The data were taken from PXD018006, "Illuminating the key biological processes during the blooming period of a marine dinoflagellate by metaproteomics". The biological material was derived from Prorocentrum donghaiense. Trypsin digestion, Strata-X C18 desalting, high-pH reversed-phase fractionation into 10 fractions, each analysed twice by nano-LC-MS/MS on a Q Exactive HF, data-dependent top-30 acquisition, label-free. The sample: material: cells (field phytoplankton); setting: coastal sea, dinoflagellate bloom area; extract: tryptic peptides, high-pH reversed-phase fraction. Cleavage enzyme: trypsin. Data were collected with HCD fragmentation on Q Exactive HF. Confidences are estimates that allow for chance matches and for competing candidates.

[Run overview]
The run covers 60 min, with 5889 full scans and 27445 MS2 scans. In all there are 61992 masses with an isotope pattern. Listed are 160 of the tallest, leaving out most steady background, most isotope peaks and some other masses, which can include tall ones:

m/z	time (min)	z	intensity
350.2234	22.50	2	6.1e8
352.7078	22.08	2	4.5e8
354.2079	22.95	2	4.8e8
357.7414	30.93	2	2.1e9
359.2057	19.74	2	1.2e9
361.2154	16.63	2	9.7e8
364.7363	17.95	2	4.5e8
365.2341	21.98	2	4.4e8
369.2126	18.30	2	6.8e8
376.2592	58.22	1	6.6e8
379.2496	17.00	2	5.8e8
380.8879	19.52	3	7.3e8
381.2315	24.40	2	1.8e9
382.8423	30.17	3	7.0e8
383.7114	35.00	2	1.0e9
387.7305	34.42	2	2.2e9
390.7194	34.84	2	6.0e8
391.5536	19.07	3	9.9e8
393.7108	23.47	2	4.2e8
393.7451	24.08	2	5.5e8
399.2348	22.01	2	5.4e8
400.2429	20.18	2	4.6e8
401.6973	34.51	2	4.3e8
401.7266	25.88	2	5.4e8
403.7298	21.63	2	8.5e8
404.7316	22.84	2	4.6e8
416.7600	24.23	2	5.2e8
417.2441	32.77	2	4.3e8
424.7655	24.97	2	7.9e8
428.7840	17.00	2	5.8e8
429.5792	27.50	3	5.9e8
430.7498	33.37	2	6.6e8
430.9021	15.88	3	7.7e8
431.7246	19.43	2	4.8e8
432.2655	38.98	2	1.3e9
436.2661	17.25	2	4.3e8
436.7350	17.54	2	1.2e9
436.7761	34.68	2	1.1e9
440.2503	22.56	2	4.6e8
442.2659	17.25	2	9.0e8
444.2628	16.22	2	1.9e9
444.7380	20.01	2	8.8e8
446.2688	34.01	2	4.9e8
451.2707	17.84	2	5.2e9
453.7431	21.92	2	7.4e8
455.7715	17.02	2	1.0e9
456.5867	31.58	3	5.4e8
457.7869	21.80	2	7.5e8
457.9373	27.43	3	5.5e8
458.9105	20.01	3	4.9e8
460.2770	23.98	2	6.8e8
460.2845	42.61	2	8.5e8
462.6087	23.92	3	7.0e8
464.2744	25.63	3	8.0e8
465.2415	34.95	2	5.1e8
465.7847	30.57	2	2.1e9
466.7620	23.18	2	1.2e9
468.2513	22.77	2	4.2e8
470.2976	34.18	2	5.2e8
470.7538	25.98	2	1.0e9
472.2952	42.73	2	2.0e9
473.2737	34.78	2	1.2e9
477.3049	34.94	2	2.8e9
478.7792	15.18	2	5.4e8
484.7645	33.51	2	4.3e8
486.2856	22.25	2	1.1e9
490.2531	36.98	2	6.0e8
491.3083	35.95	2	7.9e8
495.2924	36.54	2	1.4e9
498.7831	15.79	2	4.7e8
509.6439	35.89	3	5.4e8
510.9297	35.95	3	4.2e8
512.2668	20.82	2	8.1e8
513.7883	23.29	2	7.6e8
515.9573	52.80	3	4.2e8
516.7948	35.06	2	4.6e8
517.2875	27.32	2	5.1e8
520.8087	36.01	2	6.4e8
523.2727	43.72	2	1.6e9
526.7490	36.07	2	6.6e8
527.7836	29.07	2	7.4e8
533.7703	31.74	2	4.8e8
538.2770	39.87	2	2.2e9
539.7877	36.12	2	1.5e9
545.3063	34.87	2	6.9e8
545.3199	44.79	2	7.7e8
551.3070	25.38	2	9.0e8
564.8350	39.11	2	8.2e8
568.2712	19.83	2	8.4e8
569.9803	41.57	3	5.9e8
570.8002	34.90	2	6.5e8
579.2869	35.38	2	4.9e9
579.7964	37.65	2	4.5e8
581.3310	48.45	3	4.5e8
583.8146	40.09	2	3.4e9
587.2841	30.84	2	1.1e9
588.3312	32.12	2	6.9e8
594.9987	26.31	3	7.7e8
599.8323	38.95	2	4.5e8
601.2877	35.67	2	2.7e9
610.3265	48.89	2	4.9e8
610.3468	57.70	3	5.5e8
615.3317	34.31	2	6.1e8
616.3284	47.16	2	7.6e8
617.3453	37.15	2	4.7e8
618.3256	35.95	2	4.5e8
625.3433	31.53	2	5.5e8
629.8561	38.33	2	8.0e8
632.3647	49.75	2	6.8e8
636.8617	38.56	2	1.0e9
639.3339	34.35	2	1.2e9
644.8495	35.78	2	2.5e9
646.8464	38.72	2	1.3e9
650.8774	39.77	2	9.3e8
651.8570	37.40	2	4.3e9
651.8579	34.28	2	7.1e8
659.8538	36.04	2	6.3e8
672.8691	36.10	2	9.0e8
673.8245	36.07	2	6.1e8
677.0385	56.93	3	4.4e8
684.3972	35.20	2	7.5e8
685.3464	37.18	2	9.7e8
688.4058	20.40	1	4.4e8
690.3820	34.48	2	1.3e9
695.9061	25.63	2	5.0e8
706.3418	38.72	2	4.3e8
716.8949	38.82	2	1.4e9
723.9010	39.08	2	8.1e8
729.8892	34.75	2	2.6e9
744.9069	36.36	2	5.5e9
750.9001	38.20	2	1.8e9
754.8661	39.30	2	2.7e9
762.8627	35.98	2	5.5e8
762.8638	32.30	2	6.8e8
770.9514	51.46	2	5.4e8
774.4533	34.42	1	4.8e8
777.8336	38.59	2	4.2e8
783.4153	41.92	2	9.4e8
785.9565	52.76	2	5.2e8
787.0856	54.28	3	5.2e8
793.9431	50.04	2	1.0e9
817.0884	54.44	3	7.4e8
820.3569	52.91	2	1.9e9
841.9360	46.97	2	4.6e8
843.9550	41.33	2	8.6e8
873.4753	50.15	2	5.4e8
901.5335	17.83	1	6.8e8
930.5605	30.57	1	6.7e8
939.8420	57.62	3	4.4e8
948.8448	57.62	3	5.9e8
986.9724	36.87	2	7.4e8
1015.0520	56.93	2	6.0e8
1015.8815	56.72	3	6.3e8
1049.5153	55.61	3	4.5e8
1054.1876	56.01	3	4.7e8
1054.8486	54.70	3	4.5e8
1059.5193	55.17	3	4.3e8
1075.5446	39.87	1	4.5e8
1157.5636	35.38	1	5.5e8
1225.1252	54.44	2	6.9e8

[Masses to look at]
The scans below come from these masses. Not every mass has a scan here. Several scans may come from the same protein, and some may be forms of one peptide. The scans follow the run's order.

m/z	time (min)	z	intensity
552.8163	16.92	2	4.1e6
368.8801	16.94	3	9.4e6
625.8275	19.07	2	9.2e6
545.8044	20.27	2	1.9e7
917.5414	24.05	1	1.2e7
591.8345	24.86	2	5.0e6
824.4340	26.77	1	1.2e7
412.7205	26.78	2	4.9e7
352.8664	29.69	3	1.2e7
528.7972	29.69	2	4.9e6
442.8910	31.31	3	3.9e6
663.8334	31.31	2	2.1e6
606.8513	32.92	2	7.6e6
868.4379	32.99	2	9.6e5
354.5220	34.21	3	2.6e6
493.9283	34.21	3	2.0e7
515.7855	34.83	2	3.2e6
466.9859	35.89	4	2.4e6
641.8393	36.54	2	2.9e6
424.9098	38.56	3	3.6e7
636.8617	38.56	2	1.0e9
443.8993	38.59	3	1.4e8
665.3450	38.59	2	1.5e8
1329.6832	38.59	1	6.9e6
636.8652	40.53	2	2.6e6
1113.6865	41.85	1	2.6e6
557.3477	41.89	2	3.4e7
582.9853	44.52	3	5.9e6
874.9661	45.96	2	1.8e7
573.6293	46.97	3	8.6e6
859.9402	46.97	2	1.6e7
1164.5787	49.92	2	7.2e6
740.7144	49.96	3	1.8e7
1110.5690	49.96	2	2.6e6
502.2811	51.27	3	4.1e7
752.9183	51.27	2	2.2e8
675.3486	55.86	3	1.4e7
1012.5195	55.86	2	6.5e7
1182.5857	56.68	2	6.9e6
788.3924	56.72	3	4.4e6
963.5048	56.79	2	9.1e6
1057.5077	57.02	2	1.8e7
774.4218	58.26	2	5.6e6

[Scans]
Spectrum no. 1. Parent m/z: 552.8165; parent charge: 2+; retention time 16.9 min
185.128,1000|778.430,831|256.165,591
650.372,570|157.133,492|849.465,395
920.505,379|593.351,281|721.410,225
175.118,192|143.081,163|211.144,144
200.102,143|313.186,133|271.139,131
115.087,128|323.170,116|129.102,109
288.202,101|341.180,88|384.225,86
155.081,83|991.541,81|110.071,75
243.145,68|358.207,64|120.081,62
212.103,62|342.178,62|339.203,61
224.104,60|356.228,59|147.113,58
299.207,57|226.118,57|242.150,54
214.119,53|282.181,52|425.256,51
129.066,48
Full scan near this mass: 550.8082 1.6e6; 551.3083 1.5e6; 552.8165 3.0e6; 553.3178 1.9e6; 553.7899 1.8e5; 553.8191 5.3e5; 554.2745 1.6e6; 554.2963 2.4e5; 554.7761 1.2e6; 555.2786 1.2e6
Ion assignments: y1 (175.118), y2 (288.202), y5 (593.351), y6 (650.372), y7 (721.410), y8 (778.430), y9 (849.465), y10 (920.505), y11 (991.541), b2 (185.128), b3 (256.165), b5 (384.225), a2 (157.133), a5 (356.228), int(AA-CO) (115.087), int(AG) (129.066), int(AA) (143.081), int(GP) (155.081), int(AAG) (200.102), int(AAA) (214.119), int(AGP) (226.118), int(AAAG) (271.139), Imm-H (110.071)
Match: LAAAGAGPAHIR
Probability correct: 99%

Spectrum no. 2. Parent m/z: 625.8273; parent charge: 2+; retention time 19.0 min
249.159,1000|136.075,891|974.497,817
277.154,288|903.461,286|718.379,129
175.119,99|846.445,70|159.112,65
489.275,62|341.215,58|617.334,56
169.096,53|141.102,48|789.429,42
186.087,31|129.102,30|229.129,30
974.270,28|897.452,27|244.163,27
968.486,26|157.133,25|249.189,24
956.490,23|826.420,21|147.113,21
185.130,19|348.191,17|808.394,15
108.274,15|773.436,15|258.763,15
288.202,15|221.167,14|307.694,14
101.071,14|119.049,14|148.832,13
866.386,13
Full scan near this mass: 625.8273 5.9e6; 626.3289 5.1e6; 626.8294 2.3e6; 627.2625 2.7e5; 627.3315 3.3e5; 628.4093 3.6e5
Ion assignments: y1 (175.119), y2 (288.202), y4 (489.275), y5 (617.334), y6 (718.379), y7 (789.429), y8 (846.445), y9 (903.461), y10 (974.497), b2 (277.154), b3 (348.191), y10-H2O (956.490), a2 (249.159), int(IA-CO) (157.133), int(IA) (185.130), int(AGG) (186.087), Imm-Q (101.071), Imm-Y (136.075)
Match: YIAGGATQNSIR
Probability correct: 99%

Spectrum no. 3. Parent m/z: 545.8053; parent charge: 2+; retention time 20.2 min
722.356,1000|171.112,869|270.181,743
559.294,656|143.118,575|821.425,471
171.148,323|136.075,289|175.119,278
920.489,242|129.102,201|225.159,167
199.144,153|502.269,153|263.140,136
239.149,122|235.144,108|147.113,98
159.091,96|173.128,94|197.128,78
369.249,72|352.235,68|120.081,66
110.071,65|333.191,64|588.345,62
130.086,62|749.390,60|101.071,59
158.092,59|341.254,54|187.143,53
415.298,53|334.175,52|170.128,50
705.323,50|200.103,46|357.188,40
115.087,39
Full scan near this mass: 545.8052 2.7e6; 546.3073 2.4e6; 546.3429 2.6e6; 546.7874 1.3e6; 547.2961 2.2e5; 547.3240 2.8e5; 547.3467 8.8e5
Ion assignments: y1 (175.119), y5 (502.269), y6 (559.294), y7 (722.356), y8 (821.425), y9 (920.489), b2 (171.112), b3 (270.181), b4 (369.249), y1-NH3 (158.092), y3-NH3 (357.188), y7-NH3 (705.323), a2 (143.118), a4 (341.254), int(VV-CO) (171.148), int(VV) (199.144), int(AQ) (200.103), int(VY-CO) (235.144), int(VY) (263.140), Imm-Q (101.071), Imm-Y (136.075)
Match: AVVVYGGAQAR
Probability correct: 99%

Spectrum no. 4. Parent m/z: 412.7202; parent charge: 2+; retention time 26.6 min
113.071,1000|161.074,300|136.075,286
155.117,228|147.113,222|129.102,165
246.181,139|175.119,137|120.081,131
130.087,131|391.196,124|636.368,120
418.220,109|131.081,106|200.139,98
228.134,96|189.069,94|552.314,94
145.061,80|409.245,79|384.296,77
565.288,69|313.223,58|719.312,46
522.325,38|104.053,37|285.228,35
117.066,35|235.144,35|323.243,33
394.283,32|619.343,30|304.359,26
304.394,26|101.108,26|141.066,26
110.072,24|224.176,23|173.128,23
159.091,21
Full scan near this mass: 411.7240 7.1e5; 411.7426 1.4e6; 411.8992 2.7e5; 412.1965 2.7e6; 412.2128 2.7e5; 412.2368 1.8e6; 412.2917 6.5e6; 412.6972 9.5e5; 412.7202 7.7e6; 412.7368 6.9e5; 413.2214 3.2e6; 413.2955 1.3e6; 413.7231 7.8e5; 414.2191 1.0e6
Ion assignments: y1 (147.113), y2 (246.181), y3 (409.245), y4 (522.325), y5 (636.368), b2 (189.069), y1-H2O (129.102), y1-NH3 (130.087), y5-NH3 (619.343), a2 (161.074), int(NLY) (391.196), Imm-K (101.108), Imm-M (104.053), Imm-Y (136.075)
Match: GMNLYVK
Probability correct: 99%

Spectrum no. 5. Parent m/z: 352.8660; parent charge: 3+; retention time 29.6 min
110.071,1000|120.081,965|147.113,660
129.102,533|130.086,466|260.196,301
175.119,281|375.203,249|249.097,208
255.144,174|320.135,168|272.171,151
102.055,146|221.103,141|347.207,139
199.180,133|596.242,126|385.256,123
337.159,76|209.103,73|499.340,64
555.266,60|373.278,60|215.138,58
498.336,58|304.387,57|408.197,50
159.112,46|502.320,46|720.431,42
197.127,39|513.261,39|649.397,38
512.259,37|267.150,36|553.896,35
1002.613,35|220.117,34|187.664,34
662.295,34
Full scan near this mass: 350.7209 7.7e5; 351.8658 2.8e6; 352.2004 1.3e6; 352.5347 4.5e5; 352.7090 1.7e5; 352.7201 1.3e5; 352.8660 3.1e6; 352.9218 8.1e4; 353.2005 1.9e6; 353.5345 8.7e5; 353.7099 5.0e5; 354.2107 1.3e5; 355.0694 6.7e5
Ion assignments: y1 (147.113), y2 (260.196), y3 (373.278), y4 (502.320), y5 (649.397), y6 (720.431), b3 (337.159), b4 (408.197), b5 (555.266), y1-H2O (129.102), y1-NH3 (130.086), b3-NH3 (320.135), int(HA) (209.103), Imm-E (102.055), Imm-H (110.071), Imm-F (120.081)
Match: AQHAFELLK
Probability correct: 99%

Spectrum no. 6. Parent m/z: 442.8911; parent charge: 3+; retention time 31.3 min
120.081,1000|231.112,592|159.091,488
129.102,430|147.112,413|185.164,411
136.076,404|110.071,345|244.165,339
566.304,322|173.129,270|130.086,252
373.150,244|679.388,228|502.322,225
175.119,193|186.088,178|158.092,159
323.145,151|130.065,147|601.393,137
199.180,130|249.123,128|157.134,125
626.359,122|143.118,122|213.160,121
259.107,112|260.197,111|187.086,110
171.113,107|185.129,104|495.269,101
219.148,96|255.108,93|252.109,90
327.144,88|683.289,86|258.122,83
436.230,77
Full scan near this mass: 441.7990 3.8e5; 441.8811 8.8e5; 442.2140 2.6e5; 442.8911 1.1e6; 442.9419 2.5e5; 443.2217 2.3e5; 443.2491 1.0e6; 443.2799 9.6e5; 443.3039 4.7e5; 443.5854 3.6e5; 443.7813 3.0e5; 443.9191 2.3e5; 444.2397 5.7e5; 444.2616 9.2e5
Ion assignments: y1 (147.112), y2 (244.165), y4 (495.269), y5 (566.304), y6 (679.388), y1-H2O (129.102), y1-NH3 (130.086), b2-H2O (259.107), b3-H2O (373.150), a2 (249.123), int(LA-CO) (157.134), int(NA-CO) (158.092), int(LA) (185.129), int(NA) (186.088), int(NH) (252.109), int(AW) (258.122), int(ANH) (323.145), int(LANH) (436.230), Imm-H (110.071), Imm-F (120.081), Imm-W (159.091)
Match: EFNAWLANHPK
Probability correct: 99%

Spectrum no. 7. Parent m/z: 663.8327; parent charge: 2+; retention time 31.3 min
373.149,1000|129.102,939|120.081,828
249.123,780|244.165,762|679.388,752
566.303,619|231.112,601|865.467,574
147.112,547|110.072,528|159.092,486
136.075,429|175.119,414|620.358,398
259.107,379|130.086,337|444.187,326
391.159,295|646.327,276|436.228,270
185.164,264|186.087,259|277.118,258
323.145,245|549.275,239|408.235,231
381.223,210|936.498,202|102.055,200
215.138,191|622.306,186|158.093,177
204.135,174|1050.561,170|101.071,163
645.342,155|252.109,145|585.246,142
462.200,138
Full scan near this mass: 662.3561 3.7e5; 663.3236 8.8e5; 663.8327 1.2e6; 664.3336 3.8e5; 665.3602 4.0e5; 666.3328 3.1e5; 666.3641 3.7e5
The same neutral mass as scan 6, at another charge and at about the same time. The peaks in common include that scan's y1, y2, y5 and y6.
Ion assignments: y1 (147.112), y2 (244.165), y3 (381.223), y5 (566.303), y6 (679.388), y7 (865.467), y8 (936.498), b2 (277.118), b3 (391.159), b4 (462.200), y1-H2O (129.102), y1-NH3 (130.086), y5-NH3 (549.275), b2-H2O (259.107), b3-H2O (373.149), b4-H2O (444.187), a1 (102.055), a2 (249.123), int(NA-CO) (158.093), int(NA) (186.087), int(NH) (252.109), int(ANH) (323.145), int(LANH) (436.228), Imm-H (110.072), Imm-F (120.081), Imm-W (159.092)
Match: EFNAWLANHPK
Probability correct: 99%

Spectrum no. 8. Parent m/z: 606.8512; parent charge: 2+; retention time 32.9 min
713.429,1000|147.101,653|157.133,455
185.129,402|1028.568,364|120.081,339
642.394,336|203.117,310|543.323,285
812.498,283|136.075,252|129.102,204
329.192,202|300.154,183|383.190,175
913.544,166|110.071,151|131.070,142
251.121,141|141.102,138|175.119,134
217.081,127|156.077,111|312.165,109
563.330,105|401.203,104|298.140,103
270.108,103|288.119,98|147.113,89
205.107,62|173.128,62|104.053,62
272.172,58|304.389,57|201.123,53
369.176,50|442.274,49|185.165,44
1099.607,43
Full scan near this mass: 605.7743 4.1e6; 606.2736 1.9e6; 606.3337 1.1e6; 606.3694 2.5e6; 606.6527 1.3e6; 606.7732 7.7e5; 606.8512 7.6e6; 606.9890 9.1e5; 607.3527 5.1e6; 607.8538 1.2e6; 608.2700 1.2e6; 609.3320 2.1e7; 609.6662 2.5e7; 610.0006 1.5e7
Ion assignments: y1 (175.119), y2 (272.172), y3 (329.192), y4 (442.274), y5 (543.323), y6 (642.394), y7 (713.429), y8 (812.498), y9 (913.544), y10 (1028.568), y11 (1099.607), b2 (185.129), b3 (300.154), b4 (401.203), y3-NH3 (312.165), b4-H2O (383.190), a2 (157.133), int(TV-CO) (173.128), int(TV) (201.123), int(DT) (217.081), int(ADT-H2O) (270.108), int(ADT) (288.119)
Match: LADTVAVTLGPR
Probability correct: 99%

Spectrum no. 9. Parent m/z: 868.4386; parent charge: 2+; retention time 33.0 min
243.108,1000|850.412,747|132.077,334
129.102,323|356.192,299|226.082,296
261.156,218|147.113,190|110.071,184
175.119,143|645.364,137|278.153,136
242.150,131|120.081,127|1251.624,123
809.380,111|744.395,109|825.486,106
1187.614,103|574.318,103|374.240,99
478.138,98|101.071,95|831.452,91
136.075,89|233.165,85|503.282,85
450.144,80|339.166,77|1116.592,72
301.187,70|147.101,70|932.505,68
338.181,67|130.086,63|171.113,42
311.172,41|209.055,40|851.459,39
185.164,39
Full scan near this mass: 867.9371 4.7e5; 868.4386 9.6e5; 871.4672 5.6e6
Ion assignments: y1 (147.113), y2 (261.156), y3 (374.240), y4 (503.282), y5 (574.318), y8 (831.452), y9 (932.505), y12 (1251.624), b2 (243.108), b3 (356.192), y1-H2O (129.102), y1-NH3 (130.086), y11-CH4SO (1116.592), b2-NH3 (226.082), b3-H2O (338.181), b3-NH3 (339.166), int(VA) (171.113), int(QL) (242.150), Imm-Q (101.071)
Match: NQLQATM[Oxidation]TSVAAELNK picked at isotope +1
Probability correct: 99%

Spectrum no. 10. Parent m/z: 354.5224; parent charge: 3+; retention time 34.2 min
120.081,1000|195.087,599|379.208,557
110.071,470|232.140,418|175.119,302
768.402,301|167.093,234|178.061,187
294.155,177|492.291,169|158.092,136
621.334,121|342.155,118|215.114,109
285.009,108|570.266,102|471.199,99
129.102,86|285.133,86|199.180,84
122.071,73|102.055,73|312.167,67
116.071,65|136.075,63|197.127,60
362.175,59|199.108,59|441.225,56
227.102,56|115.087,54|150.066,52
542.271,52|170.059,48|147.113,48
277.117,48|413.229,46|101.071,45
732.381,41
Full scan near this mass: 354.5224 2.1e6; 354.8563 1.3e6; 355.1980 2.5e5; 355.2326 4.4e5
Ion assignments: y1 (175.119), y2 (232.140), y3 (379.208), y4 (492.291), y5 (621.334), y6 (768.402), b3 (294.155), b4 (441.225), b5 (570.266), y1-NH3 (158.092), y2-NH3 (215.114), a2 (129.102), a4 (413.229), a5 (542.271), int(GH-CO) (167.093), int(GH) (195.087), int(FE) (277.117), int(HF) (285.133), int(GHF) (342.155), int(GHFE) (471.199), Imm-E (102.055), Imm-H (110.071), Imm-F (120.081)
Match: VGHFELFGR
Probability correct: 99%

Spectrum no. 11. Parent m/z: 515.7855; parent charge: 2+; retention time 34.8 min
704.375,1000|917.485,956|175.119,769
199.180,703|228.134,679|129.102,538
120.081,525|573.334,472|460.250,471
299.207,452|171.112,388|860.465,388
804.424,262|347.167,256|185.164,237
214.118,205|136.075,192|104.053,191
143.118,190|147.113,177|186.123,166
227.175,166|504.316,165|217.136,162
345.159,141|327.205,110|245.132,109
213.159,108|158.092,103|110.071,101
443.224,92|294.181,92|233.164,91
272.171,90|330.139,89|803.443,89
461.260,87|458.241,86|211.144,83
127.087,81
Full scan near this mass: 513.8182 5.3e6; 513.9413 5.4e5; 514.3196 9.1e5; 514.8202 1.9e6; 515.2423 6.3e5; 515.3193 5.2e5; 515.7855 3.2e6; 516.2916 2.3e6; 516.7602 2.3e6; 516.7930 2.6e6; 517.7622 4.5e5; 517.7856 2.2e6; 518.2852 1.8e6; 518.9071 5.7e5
Ion assignments: y1 (175.119), y3 (347.167), y4 (460.250), y5 (573.334), y6 (704.375), y7 (803.443), y8 (860.465), y9 (917.485), b2 (171.112), b3 (228.134), b4 (327.205), b5 (458.241), y1-NH3 (158.092), y3-NH3 (330.139), y4-NH3 (443.224), a2 (143.118), a4 (299.207), int(IL-CO) (199.180), int(GGV) (214.118), int(MI-CO) (217.136), int(IL) (227.175), int(MI) (245.132), int(GGVM) (345.159), Imm-M (104.053)
Match: IGGVMILGDR
Probability correct: 90%

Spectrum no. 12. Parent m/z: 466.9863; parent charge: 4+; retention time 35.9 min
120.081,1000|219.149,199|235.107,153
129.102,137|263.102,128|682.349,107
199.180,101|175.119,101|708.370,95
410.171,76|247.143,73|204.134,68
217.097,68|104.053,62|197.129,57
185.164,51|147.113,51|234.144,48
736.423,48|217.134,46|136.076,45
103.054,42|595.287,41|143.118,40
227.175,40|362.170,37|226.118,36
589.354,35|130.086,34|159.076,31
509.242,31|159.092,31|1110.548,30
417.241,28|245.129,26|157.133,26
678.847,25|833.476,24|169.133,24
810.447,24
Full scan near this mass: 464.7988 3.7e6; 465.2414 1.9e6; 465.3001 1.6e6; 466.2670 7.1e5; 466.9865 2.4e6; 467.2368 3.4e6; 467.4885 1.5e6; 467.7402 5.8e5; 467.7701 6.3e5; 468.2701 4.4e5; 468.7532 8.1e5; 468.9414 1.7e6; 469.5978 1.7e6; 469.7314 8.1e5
Ion assignments: y1 (175.119), y5 (682.349), y6 (810.447), y9 (1110.548), y11 2+ (678.847), b2 (263.102), b3 (410.171), b4 (509.242), a2 (235.107), int(FV-CO) (219.149), int(FV) (247.143), int(DFV) (362.170), Imm-F (120.081), Imm-Y (136.076)
Match: FDFVFVDANKSEYKR
Probability correct: 99%

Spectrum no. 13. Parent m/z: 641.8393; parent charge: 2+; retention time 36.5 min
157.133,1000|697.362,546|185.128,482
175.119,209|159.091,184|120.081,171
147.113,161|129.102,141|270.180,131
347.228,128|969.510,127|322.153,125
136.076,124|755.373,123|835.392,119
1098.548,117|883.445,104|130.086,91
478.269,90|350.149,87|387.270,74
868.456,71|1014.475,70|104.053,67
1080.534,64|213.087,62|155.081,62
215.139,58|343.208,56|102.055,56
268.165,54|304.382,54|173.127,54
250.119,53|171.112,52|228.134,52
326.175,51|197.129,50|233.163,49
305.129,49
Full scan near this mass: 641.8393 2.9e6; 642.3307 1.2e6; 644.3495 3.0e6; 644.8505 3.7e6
Ion assignments: nothing assigned
Match: none found

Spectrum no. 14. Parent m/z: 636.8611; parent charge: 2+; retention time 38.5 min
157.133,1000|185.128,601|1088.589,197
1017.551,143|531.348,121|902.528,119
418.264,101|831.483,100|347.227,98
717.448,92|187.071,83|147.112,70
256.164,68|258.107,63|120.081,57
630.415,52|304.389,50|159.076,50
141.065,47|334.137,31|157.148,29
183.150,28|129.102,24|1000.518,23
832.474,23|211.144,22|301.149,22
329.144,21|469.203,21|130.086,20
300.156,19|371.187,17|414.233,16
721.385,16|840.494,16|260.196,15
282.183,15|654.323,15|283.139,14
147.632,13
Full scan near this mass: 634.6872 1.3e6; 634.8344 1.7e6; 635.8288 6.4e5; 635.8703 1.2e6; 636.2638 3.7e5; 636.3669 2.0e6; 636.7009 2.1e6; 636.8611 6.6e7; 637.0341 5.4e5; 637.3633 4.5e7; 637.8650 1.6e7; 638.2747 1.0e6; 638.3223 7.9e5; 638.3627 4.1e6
Ion assignments: y1 (147.112), y2 (260.196), y3 (347.227), y4 (418.264), y5 (531.348), y6 (630.415), y7 (717.448), y8 (831.483), y9 (902.528), y10 (1017.551), y11 (1088.589), b2 (185.128), b3 (256.164), b4 (371.187), y1-H2O (129.102), y1-NH3 (130.086), y10-NH3 (1000.518), a2 (157.133), int(AS-H2O) (141.065), int(AS) (159.076), int(AD) (187.071), int(ADA) (258.107), int(NSV-H2O) (283.139), int(LAD) (300.156), int(NSV) (301.149), int(NSVL) (414.233)
Match: ALADANSVLASIK
Probability correct: 75%
Close rivals: other 25%

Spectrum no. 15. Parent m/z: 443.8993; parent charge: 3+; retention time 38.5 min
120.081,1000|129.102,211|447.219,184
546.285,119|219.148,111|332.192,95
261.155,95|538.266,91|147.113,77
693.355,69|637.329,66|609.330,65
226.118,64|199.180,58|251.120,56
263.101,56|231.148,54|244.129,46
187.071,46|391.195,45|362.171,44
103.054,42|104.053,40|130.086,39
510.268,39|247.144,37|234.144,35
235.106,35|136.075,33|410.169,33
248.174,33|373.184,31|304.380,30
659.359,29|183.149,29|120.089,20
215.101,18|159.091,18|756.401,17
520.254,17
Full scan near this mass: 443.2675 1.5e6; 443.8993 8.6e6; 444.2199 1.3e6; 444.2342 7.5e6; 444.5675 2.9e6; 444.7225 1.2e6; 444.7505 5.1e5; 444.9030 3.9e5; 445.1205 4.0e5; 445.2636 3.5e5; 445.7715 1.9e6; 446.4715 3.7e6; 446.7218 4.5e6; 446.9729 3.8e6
Ion assignments: y1 (147.113), y2 (261.155), y3 (332.192), y4 (447.219), y5 (546.285), y6 (693.355), b3 (391.195), b4 (538.266), b5 (637.329), y1-H2O (129.102), y1-NH3 (130.086), y2-NH3 (244.129), b3-H2O (373.184), b4-H2O (520.254), a2 (248.174), a4 (510.268), int(DA) (187.071), int(VD) (215.101), int(FV-CO) (219.148), int(FD-CO) (235.106), int(FV) (247.144), int(FD) (263.101), int(DFV) (362.171), int(FDF) (410.169), Imm-F (120.081)
Match: KFDFVFVDANK
Probability correct: 99%

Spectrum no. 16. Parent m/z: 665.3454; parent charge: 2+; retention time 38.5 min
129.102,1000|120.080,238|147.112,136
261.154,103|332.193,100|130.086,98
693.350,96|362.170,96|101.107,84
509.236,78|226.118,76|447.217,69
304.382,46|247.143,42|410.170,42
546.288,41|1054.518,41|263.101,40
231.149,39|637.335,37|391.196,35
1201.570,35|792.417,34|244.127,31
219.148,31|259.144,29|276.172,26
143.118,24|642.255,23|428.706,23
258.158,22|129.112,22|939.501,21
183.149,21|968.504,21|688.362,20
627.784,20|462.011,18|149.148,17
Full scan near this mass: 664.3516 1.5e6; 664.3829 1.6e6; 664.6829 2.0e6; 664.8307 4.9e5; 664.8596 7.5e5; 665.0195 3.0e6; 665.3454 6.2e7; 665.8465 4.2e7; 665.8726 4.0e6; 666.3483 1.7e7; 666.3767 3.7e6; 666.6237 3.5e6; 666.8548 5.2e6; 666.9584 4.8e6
Same neutral mass as scan 15, at another charge and at about the same time. Shared peaks include that scan's b3, b5, y1, y2, y3, y4, y5 and y6.
Ion assignments: y1 (147.112), y2 (261.154), y3 (332.193), y4 (447.217), y5 (546.288), y6 (693.350), y7 (792.417), y8 (939.501), y9 (1054.518), y10 (1201.570), b2 (276.172), b3 (391.196), b5 (637.335), y1-H2O (129.102), y1-NH3 (130.086), y2-NH3 (244.127), b2-H2O (258.158), b2-NH3 (259.144), a1 (101.107), int(FV-CO) (219.148), int(FV) (247.143), int(FD) (263.101), int(DFV) (362.170), int(FDF) (410.170), int(FDFV) (509.236), Imm-F (120.080)
Match: KFDFVFVDANK
Probability correct: 99%

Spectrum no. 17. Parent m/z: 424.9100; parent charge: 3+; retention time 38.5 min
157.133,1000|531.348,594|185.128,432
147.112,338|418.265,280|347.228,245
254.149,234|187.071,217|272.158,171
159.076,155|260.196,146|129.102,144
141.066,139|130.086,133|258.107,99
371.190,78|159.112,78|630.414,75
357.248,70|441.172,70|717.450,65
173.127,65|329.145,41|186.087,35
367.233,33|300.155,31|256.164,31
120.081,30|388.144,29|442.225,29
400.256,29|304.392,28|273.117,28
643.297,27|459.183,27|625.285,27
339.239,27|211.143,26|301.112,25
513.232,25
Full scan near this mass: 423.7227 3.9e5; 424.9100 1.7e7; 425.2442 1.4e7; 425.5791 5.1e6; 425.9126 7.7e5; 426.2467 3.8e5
Ion assignments: y1 (147.112), y2 (260.196), y3 (347.228), y4 (418.265), y5 (531.348), y6 (630.414), y7 (717.450), b2 (185.128), b3 (256.164), b4 (371.190), b5 (442.225), b7 (643.297), y1-H2O (129.102), y1-NH3 (130.086), y4-H2O (400.256), b7-H2O (625.285), a2 (157.133), int(AS-H2O) (141.066), int(AS) (159.076), int(AN) (186.087), int(AD) (187.071), int(LAS-H2O) (254.149), int(ADA) (258.107), int(LAS) (272.158), int(ANS) (273.117), int(LAD) (300.155), int(DAN) (301.112), int(DANS) (388.144)
Match: ALADANSVLASIK
Probability correct: 75%
Close rivals: other 25%

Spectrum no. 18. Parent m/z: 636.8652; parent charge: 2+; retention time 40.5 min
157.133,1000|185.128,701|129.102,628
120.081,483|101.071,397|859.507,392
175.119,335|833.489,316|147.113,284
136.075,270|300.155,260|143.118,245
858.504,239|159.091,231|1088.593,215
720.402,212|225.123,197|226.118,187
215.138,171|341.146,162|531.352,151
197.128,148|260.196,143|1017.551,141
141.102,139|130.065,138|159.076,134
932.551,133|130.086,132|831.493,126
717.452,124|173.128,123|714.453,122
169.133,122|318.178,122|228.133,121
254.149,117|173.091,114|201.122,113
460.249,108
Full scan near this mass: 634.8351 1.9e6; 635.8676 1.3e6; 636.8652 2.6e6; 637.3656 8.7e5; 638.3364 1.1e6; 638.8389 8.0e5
Ion assignments: y1 (147.113), y2 (260.196), y5 (531.352), y7 (717.452), y8 (831.493), y10 (1017.551), y11 (1088.593), b2 (185.128), y1-H2O (129.102), y1-NH3 (130.086), a2 (157.133), int(LAD) (300.155)
Match: ALADANSVLASIK
Probability correct: 75%
Close rivals: other 25%

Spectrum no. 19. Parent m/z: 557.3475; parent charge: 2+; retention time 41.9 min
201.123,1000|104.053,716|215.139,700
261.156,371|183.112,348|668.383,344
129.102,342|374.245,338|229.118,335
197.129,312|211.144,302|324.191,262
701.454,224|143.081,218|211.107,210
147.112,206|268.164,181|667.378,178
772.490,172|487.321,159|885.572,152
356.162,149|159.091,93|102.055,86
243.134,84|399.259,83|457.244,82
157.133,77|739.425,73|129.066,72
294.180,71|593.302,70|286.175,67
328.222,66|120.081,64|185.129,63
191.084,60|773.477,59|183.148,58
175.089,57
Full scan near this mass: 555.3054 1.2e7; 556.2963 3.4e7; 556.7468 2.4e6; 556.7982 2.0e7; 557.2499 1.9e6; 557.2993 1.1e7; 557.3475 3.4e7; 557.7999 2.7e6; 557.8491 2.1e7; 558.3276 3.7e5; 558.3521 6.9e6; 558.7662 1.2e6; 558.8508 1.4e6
Ion assignments: y1 (147.112), y2 (261.156), y4 (487.321), y6 (701.454), y7 (772.490), y8 (885.572), b2 (229.118), y1-H2O (129.102), b2-H2O (211.107), b3-H2O (324.191), a1 (102.055), a2 (201.123), int(LA-CO) (157.133), int(LA) (185.129), int(TL-H2O) (197.129), int(TL) (215.139), int(LAT-H2O) (268.164), int(LAT) (286.175), int(TLI) (328.222), int(LATL) (399.259)
Match: EVLATLILNK
Probability correct: 99%

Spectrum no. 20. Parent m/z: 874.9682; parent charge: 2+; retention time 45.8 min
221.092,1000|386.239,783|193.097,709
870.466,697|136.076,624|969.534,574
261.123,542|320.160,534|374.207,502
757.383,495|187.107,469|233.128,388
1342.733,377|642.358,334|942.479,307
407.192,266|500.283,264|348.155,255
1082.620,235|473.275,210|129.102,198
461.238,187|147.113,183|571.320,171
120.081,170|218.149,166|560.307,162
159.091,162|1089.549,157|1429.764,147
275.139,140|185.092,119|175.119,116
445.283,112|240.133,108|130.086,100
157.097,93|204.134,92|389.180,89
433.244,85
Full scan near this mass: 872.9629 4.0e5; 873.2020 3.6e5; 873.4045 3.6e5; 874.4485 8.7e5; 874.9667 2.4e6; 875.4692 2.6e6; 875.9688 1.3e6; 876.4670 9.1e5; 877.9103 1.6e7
Ion assignments: y1 (147.113), y2 (218.149), y4 (386.239), y5 (500.283), y6 (571.320), y7 (642.358), y8 (757.383), y9 (870.466), y10 (969.534), y11 (1082.620), y13 (1342.733), y14 (1429.764), b2 (221.092), b3 (320.160), b4 (407.192), y1-H2O (129.102), y1-NH3 (130.086), b4-H2O (389.180), a2 (193.097), int(SP-CO) (157.097), int(SP) (185.092), int(VS) (187.107), int(PY-CO) (233.128), int(PAA) (240.133), int(PY) (261.123), int(SPY) (348.155), int(PYL) (374.207), int(SPYL) (461.238), int(PYLV) (473.275), Imm-Y (136.076)
Match: GYVSPYLVLDAANPAAK
Probability correct: 99%

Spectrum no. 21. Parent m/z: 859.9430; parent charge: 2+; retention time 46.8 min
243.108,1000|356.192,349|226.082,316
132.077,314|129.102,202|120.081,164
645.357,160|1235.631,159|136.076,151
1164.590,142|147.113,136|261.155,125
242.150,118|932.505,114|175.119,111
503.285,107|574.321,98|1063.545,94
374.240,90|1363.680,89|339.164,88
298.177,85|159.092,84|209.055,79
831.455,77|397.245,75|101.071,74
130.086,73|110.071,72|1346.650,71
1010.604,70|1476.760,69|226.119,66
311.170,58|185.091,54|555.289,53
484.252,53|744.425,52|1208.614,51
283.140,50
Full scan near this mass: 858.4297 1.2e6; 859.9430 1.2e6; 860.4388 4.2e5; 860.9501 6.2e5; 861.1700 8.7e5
Ion assignments: y1 (147.113), y2 (261.155), y3 (374.240), y4 (503.285), y5 (574.321), y6 (645.357), y7 (744.425), y8 (831.455), y9 (932.505), y10 (1063.545), y11 (1164.590), y12 (1235.631), y13 (1363.680), y14 (1476.760), b2 (243.108), b3 (356.192), b4 (484.252), b5 (555.289), y1-H2O (129.102), y1-NH3 (130.086), y13-NH3 (1346.650), b2-NH3 (226.082), b3-NH3 (339.164), int(QL) (242.150), Imm-Q (101.071)
Match: NQLQATMTSVAAELNK
Probability correct: 99%

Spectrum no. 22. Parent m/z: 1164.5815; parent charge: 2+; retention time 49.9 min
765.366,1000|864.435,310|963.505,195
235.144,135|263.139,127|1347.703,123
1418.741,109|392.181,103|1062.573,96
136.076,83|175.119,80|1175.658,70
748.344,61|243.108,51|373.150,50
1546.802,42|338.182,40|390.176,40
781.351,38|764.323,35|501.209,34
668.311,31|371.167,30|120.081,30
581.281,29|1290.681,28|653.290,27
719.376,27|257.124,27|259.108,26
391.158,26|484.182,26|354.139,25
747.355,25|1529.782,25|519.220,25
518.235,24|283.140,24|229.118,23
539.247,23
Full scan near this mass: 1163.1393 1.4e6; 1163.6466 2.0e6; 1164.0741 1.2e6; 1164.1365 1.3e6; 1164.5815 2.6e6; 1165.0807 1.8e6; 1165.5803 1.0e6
Ion assignments: y1 (175.119), y2 (338.182), y4 (581.281), y5 (668.311), y6 (765.366), y7 (864.435), y8 (963.505), y9 (1062.573), y10 (1175.658), y11 (1290.681), y12 (1347.703), y13 (1418.741), y14 (1546.802), b2 (263.139), b3 (392.181), b4 (539.247), b5 (653.290), b6 (781.351), y6-H2O (747.355), y6-NH3 (748.344), y14-NH3 (1529.782), b6-NH3 (764.323), a2 (235.144), int(VE) (229.118), int(NQ) (243.108), int(QQ) (257.124), int(NQQ) (371.167), int(EFN-H2O) (373.150), int(FNQ) (390.176), int(EFN) (391.158), int(FNQQ) (518.235), int(EFNQ) (519.220), Imm-F (120.081), Imm-Y (136.076)
Match: YVEFNQQAGDLVVVPSGWYR picked at isotope +1
Probability correct: 99%

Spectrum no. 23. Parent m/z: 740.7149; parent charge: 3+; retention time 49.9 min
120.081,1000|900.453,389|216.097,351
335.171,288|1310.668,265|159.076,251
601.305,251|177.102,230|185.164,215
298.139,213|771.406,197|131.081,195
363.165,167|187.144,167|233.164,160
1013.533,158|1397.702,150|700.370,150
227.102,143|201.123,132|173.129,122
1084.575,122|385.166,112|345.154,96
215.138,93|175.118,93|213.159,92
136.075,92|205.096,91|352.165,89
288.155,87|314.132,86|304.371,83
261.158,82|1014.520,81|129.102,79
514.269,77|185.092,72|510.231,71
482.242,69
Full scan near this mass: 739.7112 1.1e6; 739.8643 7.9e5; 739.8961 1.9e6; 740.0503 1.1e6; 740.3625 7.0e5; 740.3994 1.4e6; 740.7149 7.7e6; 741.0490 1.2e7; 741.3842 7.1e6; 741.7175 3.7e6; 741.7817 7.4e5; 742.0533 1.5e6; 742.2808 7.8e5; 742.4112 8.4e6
Ion assignments: y1 (175.118), y4 (514.269), y5 (601.305), y6 (700.370), y7 (771.406), y8 (900.453), y9 (1013.533), y10 (1084.575), y12 (1310.668), y13 (1397.702), b2 (159.076), b3 (216.097), b4 (363.165), b5 (510.231), b4-H2O (345.154), a2 (131.081), a4 (335.171), a5 (482.242), int(TV-CO) (173.129), int(GF-CO) (177.102), int(SP) (185.092), int(IT-CO) (187.144), int(TV) (201.123), int(GF) (205.096), int(IT) (215.138), int(PE) (227.102), int(FI-CO) (233.164), int(FI) (261.158), int(TVS) (288.155), int(PEA) (298.139), int(SPE) (314.132), int(GFF) (352.165), Imm-F (120.081)
Match: SAGFFITVSPEAIEAVSTHTR
Probability correct: 99%

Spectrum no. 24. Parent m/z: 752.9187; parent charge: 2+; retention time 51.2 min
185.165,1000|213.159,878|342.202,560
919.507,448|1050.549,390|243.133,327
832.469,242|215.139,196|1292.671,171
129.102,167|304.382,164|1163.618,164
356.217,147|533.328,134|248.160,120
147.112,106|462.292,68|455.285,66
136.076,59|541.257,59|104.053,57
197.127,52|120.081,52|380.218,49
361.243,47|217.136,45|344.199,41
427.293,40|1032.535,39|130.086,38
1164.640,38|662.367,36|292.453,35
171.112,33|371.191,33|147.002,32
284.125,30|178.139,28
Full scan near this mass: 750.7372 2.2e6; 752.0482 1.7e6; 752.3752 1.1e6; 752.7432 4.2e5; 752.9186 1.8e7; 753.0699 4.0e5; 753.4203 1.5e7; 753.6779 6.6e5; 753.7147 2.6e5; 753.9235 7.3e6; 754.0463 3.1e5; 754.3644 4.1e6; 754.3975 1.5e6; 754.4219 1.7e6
Ion assignments: y1 (147.112), y2 (248.160), y3 (361.243), y4 (462.292), y5 (533.328), y6 (662.367), y8 (832.469), y9 (919.507), y10 (1050.549), y11 (1163.618), y12 (1292.671), b2 (213.159), b3 (342.202), b4 (455.285), y1-H2O (129.102), y1-NH3 (130.086), y10-H2O (1032.535), a2 (185.165), a4 (427.293), int(GL) (171.112), int(TI-H2O) (197.127), int(TI) (215.139), int(LE) (243.133), int(LEL) (356.217), int(GLEA) (371.191), Imm-M (104.053)
Match: VLELMSGLEATITK
Probability correct: 99%

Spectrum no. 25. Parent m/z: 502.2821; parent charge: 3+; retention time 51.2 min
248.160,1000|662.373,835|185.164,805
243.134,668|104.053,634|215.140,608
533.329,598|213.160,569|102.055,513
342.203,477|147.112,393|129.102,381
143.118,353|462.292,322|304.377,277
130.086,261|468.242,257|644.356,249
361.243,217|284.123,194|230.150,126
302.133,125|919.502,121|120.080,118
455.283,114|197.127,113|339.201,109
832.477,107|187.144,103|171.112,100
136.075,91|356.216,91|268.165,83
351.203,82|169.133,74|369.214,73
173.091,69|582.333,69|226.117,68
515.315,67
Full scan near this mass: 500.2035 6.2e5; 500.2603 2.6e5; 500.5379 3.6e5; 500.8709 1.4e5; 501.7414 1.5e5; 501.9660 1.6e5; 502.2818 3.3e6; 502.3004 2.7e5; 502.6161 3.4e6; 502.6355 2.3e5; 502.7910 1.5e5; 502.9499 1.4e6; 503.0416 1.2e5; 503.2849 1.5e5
Same neutral mass as scan 24, at another charge and at about the same time. The peaks in common include scan 24's y1, y2, y3, y4, y5, y6, y8 and y9.
Ion assignments: y1 (147.112), y2 (248.160), y3 (361.243), y4 (462.292), y5 (533.329), y6 (662.373), y8 (832.477), y9 (919.502), b2 (213.160), b3 (342.203), b4 (455.283), y1-H2O (129.102), y1-NH3 (130.086), y2-H2O (230.150), y5-H2O (515.315), y6-H2O (644.356), a2 (185.164), int(GL-CO) (143.118), int(GL) (171.112), int(AT) (173.091), int(TI-CO) (187.144), int(TI-H2O) (197.127), int(TI) (215.140), int(LE) (243.134), int(EAT-H2O) (284.123), int(EAT) (302.133), int(LEL) (356.216), Imm-E (102.055), Imm-M (104.053)
Match: VLELMSGLEATITK
Probability correct: 99%

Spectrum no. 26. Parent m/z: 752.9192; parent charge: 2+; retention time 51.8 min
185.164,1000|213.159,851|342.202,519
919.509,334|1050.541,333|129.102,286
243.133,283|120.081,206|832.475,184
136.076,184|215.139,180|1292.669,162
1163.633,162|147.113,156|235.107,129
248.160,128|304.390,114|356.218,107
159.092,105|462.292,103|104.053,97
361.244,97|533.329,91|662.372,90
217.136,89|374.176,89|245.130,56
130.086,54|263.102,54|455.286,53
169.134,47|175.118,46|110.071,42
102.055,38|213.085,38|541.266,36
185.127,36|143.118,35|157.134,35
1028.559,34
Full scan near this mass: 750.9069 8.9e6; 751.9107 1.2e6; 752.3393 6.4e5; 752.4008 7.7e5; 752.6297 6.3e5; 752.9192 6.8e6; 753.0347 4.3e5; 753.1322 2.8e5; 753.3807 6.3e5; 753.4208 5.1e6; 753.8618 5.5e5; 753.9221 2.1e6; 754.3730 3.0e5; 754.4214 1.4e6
Same neutral mass as scan 25, in a different charge state. Shared peaks include that scan's y1, y2, y3, y4, y5, y6, y8 and y9.
Ion assignments: y1 (147.113), y2 (248.160), y3 (361.244), y4 (462.292), y5 (533.329), y6 (662.372), y8 (832.475), y9 (919.509), y10 (1050.541), y11 (1163.633), y12 (1292.669), b2 (213.159), b3 (342.202), b4 (455.286), y1-H2O (129.102), y1-NH3 (130.086), a2 (185.164), int(TI) (215.139), int(LM-CO) (217.136), int(LE) (243.133), int(LM) (245.130), int(LEL) (356.218), int(ELM) (374.176), Imm-E (102.055), Imm-M (104.053)
Match: VLELMSGLEATITK
Probability correct: 99%

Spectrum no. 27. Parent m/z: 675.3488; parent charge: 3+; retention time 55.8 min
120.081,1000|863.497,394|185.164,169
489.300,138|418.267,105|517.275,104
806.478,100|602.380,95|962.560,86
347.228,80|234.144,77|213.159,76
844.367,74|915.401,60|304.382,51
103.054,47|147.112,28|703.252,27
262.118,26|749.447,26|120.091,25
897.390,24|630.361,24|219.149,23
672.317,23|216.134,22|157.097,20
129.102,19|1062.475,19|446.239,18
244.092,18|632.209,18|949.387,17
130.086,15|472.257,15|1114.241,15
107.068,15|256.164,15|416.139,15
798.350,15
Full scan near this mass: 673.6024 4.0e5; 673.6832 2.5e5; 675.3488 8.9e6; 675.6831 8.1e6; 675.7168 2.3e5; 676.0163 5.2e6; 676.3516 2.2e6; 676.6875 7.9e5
Ion assignments: y1 (147.112), y2 (234.144), y3 (347.228), y4 (418.267), y5 (489.300), y6 (602.380), y7 (749.447), y8 (806.478), y9 (863.497), y10 (962.560), b2 (213.159), b7 (672.317), b9 (844.367), b10 (915.401), b11 (1062.475), y1-H2O (129.102), y1-NH3 (130.086), y2-H2O (216.134), b10-H2O (897.390), a2 (185.164), int(VG) (157.097), int(N[Deamidated]GA) (244.092), int(LAA) (256.164), int(GGF) (262.118), Imm-F (120.081)
Match: IVDTN[Deamidated]GAGDAFVGGFLAALSK
Probability correct: 90%

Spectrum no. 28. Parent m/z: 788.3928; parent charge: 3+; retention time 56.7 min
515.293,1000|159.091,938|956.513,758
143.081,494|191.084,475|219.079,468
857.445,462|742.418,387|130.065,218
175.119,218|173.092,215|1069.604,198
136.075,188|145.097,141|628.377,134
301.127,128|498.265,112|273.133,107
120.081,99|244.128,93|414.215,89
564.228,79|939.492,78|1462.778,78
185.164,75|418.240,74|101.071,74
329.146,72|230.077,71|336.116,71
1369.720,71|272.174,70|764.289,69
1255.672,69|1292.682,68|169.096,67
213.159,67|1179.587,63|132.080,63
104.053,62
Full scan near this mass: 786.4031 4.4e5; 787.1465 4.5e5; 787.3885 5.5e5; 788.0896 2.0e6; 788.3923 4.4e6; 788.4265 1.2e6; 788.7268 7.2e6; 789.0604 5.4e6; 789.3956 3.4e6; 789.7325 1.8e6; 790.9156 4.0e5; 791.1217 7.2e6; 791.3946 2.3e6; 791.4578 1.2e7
Ion assignments: y1 (175.119), y4 (418.240), y5 (515.293), y6 (628.377), y7 (742.418), y8 (857.445), y9 (956.513), y10 (1069.604), y11 (1255.672), y12 (1369.720), b2 (219.079), y5-NH3 (498.265), y9-NH3 (939.492), b7-H2O (764.289), a2 (191.084), int(AA) (143.081), int(AT-CO) (145.097), int(PA) (169.096), int(AT) (173.092), int(LV-CO) (185.164), int(LV) (213.159), int(DN) (230.077), int(AAT) (244.128), int(NW-CO) (273.133), int(NW) (301.127), int(VDN) (329.146), int(DGY) (336.116), int(NWI) (414.215), Imm-M (104.053), Imm-Y (136.075), Imm-W (159.091)
Match: SMIDDGYLVNWIVDNLPAATR
Probability correct: 99%

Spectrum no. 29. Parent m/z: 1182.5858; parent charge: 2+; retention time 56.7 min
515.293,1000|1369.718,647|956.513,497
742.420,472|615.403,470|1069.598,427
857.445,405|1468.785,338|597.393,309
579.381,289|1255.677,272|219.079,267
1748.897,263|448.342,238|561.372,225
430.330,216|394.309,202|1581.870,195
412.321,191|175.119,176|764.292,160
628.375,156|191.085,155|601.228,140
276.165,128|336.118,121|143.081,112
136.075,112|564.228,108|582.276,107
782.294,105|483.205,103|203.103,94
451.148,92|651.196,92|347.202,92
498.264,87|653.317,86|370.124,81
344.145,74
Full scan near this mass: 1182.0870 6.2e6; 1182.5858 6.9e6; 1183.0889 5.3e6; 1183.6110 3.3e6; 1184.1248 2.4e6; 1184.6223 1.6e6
Ion assignments: y1 (175.119), y2 (276.165), y3 (347.202), y5 (515.293), y6 (628.375), y7 (742.420), y8 (857.445), y9 (956.513), y10 (1069.598), y11 (1255.677), y12 (1369.718), y13 (1468.785), y14 (1581.870), b2 (219.079), b7 (782.294), y5-NH3 (498.264), b6-H2O (601.228), b7-H2O (764.292), a2 (191.085), int(AA) (143.081), int(DGY) (336.118), int(IDD) (344.145), int(DDGY) (451.148), Imm-Y (136.075)
Match: SMIDDGYLVNWIVDNLPAATR picked at isotope +1
Probability correct: 99%

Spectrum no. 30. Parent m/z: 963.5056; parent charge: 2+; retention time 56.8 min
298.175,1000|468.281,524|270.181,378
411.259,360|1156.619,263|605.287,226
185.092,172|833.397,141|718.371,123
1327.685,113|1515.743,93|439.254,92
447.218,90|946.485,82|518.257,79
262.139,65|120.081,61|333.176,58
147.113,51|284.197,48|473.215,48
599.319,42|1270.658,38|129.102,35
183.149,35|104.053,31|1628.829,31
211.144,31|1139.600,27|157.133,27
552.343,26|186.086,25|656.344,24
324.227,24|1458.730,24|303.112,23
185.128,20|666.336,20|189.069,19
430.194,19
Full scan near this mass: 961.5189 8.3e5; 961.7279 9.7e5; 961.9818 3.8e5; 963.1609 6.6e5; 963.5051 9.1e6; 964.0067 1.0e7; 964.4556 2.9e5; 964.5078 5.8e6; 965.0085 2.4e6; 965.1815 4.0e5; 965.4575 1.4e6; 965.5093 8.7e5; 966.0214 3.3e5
Ion assignments: y1 (147.113), y2 (262.139), y3 (333.176), y4 (447.218), y5 (518.257), y6 (605.287), y7 (718.371), y8 (833.397), y9 (946.485), y11 (1156.619), y12 (1270.658), y13 (1327.685), y14 (1458.730), y15 (1515.743), y16 (1628.829), b2 (185.092), b3 (298.175), b4 (411.259), b5 (468.281), b6 (599.319), b7 (656.344), y1-H2O (129.102), y4-NH3 (430.194), y11-NH3 (1139.600), a3 (270.181), int(AI-CO) (157.133), int(PL-CO) (183.149), int(AI) (185.128), int(AN) (186.086), int(GM) (189.069), int(PL) (211.144), int(ILG) (284.197), int(MGN) (303.112), int(PLL) (324.227), int(PLLD) (439.254), Imm-M (104.053)
Match: [Acetyl]-AAILGMGNPLLDISANADK
Probability correct: 99%

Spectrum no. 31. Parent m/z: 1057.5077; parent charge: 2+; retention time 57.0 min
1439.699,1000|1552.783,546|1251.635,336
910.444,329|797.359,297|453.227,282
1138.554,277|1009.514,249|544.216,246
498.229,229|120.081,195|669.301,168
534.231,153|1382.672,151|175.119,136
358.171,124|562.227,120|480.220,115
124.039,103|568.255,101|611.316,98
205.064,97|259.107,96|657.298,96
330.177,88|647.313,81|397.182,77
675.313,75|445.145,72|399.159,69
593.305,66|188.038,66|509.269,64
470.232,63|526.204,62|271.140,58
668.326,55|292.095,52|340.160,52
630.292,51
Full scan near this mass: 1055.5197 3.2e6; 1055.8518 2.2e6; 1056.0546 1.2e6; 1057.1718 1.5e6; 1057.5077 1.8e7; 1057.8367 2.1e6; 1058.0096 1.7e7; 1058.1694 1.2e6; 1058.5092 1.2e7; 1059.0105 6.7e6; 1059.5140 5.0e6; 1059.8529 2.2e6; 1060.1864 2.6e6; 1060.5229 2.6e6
Ion assignments: y1 (175.119), y3 (453.227), y4 (568.255), y5 (669.301), y6 (797.359), y7 (910.444), y8 (1009.514), y9 (1138.554), y10 (1251.635), y11 (1382.672), y12 (1439.699), y13 (1552.783), b2 (205.064), b3 (292.095), b7 (562.227), b8 (675.313), b6-CH4SO (399.159), b6-H2O (445.145), b7-CH4SO (498.229), b7-H2O (544.216), b8-CH4SO (611.316), b8-H2O (657.298), a7 (534.231), a8 (647.313), int(GGGV) (271.140), Imm-F (120.081)
Match: GM[Oxidation]SGGGVIGMLEVIQTDFMR
Probability correct: 99%

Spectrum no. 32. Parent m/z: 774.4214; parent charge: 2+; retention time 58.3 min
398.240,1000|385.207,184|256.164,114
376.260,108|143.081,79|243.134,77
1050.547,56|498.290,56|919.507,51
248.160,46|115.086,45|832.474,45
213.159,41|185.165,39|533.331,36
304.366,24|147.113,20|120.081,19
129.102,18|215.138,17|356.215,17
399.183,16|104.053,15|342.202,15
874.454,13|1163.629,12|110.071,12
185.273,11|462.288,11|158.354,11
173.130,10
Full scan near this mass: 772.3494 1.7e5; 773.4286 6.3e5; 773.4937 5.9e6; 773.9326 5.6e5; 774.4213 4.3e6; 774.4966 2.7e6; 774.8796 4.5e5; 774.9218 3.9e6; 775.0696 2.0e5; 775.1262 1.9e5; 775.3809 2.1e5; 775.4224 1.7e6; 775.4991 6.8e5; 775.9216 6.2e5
Against scan 25, the neutral mass is about 43.00 Da heavier. Recurring here: that scan's y1, y2, y4, y5, y8 and y9. Shifted by that mass: that scan's b2 to 256.164, b3 to 385.207, b4 to 498.290.
Ion assignments: y1 (147.113), y2 (248.160), y4 (462.288), y5 (533.331), y8 (832.474), y9 (919.507), y10 (1050.547), y11 (1163.629), b1 (143.081), b2 (256.164), b3 (385.207), b4 (498.290), y1-H2O (129.102), a1 (115.086), int(LEL) (356.215), Imm-M (104.053)
Match: [Carbamyl]-VLELMSGLEATITK
Probability correct: 85%
Close rivals: other 15%

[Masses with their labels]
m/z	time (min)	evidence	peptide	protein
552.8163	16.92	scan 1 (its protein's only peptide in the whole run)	LAAAGAGPAHIR	SAM domain-containing protein (A0ABN9T144) (rests on one peptide)
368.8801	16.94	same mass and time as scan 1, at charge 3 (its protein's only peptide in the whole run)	LAAAGAGPAHIR	SAM domain-containing protein (A0ABN9T144) (rests on one peptide)
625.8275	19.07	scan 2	YIAGGATQNSIR	Adenosine kinase (A0ABN9SMF7)
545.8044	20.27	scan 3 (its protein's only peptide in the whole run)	AVVVYGGAQAR	RNA helicase (A0ABN9UDF6) (rests on one peptide)
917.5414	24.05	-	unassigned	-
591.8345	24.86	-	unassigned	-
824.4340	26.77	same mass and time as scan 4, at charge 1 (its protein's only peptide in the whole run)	GMNLYVK	RRM domain-containing protein (A0ABN9SD73) (rests on one peptide)
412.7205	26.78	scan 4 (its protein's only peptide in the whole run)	GMNLYVK	RRM domain-containing protein (A0ABN9SD73) (rests on one peptide)
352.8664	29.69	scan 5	AQHAFELLK	Uncharacterized protein (A0ABN9YHM8)
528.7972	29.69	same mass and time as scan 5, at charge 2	AQHAFELLK	Uncharacterized protein (A0ABN9YHM8)
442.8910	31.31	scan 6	EFNAWLANHPK	Caffeoyl-CoA O-methyltransferase (A0ABN9QDI3)
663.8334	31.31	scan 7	EFNAWLANHPK	Caffeoyl-CoA O-methyltransferase (A0ABN9QDI3)
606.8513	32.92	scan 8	LADTVAVTLGPR	Uncharacterized protein (A0ABN9UD93)
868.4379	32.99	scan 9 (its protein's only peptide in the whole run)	NQLQATM[Oxidation]TSVAAELNK picked at isotope +1	Uncharacterized protein (A0ABN9X593) (rests on one peptide)
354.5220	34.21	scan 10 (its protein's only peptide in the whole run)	VGHFELFGR	Selenoprotein O (A0ABN9VJ18) (rests on one peptide)
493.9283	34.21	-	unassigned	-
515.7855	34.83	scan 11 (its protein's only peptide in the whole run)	IGGVMILGDR	Mg-protoporphyrin IX chelatase (A0ABN9TGR0) (rests on one peptide)
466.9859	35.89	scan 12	FDFVFVDANKSEYKR	Caffeoyl-CoA O-methyltransferase (A0ABN9QDI3)
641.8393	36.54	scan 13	unassigned	-
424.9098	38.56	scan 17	ALADANSVLASIK (uncertain)	-
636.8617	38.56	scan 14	ALADANSVLASIK (uncertain)	-
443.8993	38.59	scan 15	KFDFVFVDANK	Caffeoyl-CoA O-methyltransferase (A0ABN9QDI3)
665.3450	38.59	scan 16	KFDFVFVDANK	Caffeoyl-CoA O-methyltransferase (A0ABN9QDI3)
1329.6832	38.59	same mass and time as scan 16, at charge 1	KFDFVFVDANK	Caffeoyl-CoA O-methyltransferase (A0ABN9QDI3)
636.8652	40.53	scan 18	ALADANSVLASIK (uncertain)	-
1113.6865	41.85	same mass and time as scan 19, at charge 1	EVLATLILNK	Uncharacterized protein (A0ABN9UD93)
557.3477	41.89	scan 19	EVLATLILNK	Uncharacterized protein (A0ABN9UD93)
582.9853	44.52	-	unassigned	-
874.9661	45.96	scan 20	GYVSPYLVLDAANPAAK	a variant or close relative of Uncharacterized protein (A0ABN9UD93)
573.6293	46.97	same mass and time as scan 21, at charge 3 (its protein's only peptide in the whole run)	NQLQATMTSVAAELNK	Uncharacterized protein (A0ABN9X593) (rests on one peptide)
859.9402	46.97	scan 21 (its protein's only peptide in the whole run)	NQLQATMTSVAAELNK	Uncharacterized protein (A0ABN9X593) (rests on one peptide)
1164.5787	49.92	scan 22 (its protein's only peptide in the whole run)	YVEFNQQAGDLVVVPSGWYR picked at isotope +1	JmjC domain-containing protein (A0ABN9Y509) (rests on one peptide)
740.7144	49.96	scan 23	SAGFFITVSPEAIEAVSTHTR	Adenosine kinase (A0ABN9SMF7)
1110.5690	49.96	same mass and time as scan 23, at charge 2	SAGFFITVSPEAIEAVSTHTR	Adenosine kinase (A0ABN9SMF7)
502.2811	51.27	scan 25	VLELMSGLEATITK	a variant or close relative of Uncharacterized protein (A0ABN9YHM8)
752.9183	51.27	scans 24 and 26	VLELMSGLEATITK	a variant or close relative of Uncharacterized protein (A0ABN9YHM8)
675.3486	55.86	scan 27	IVDTN[Deamidated]GAGDAFVGGFLAALSK	Adenosine kinase (A0ABN9SMF7)
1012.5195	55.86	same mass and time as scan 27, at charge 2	IVDTN[Deamidated]GAGDAFVGGFLAALSK	Adenosine kinase (A0ABN9SMF7)
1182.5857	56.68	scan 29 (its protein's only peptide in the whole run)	SMIDDGYLVNWIVDNLPAATR picked at isotope +1	Transmembrane 9 superfamily member (A0ABN9WW28) (rests on one peptide)
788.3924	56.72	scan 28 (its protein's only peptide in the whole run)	SMIDDGYLVNWIVDNLPAATR	Transmembrane 9 superfamily member (A0ABN9WW28) (rests on one peptide)
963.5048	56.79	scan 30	[Acetyl]-AAILGMGNPLLDISANADK	Adenosine kinase (A0ABN9SMF7)
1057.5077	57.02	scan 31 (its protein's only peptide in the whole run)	GM[Oxidation]SGGGVIGMLEVIQTDFMR	Uncharacterized protein (A0ABN9QC43) (rests on one peptide)
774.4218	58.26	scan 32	[Carbamyl]-VLELMSGLEATITK	a variant or close relative of Uncharacterized protein (A0ABN9YHM8)

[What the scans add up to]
- Scans 2, 23, 27 and 30: 4 peptides of Adenosine kinase (PCOR1329_LOCUS30854, A0ABN9SMF7, Prorocentrum cordatum). These scans cover residues 2-20, 55-66, 160-180 and 290-310 of its 344 residues.
- Scans 5, 24, 25, 26 and 32: 2 peptides of Uncharacterized protein (PCOR1329_LOCUS85558, A0ABN9YHM8, Prorocentrum cordatum) or of its close relatives.
- Scans 6, 7, 12, 15 and 16: 3 peptides of Caffeoyl-CoA O-methyltransferase (PCOR1329_LOCUS10927, A0ABN9QDI3, Prorocentrum cordatum). These scans cover residues 243-258 and 307-317 of its 335 residues.
- Scans 8, 19 and 20: 3 peptides of Uncharacterized protein (PCOR1329_LOCUS47556, A0ABN9UD93, Prorocentrum cordatum) or of its close relatives.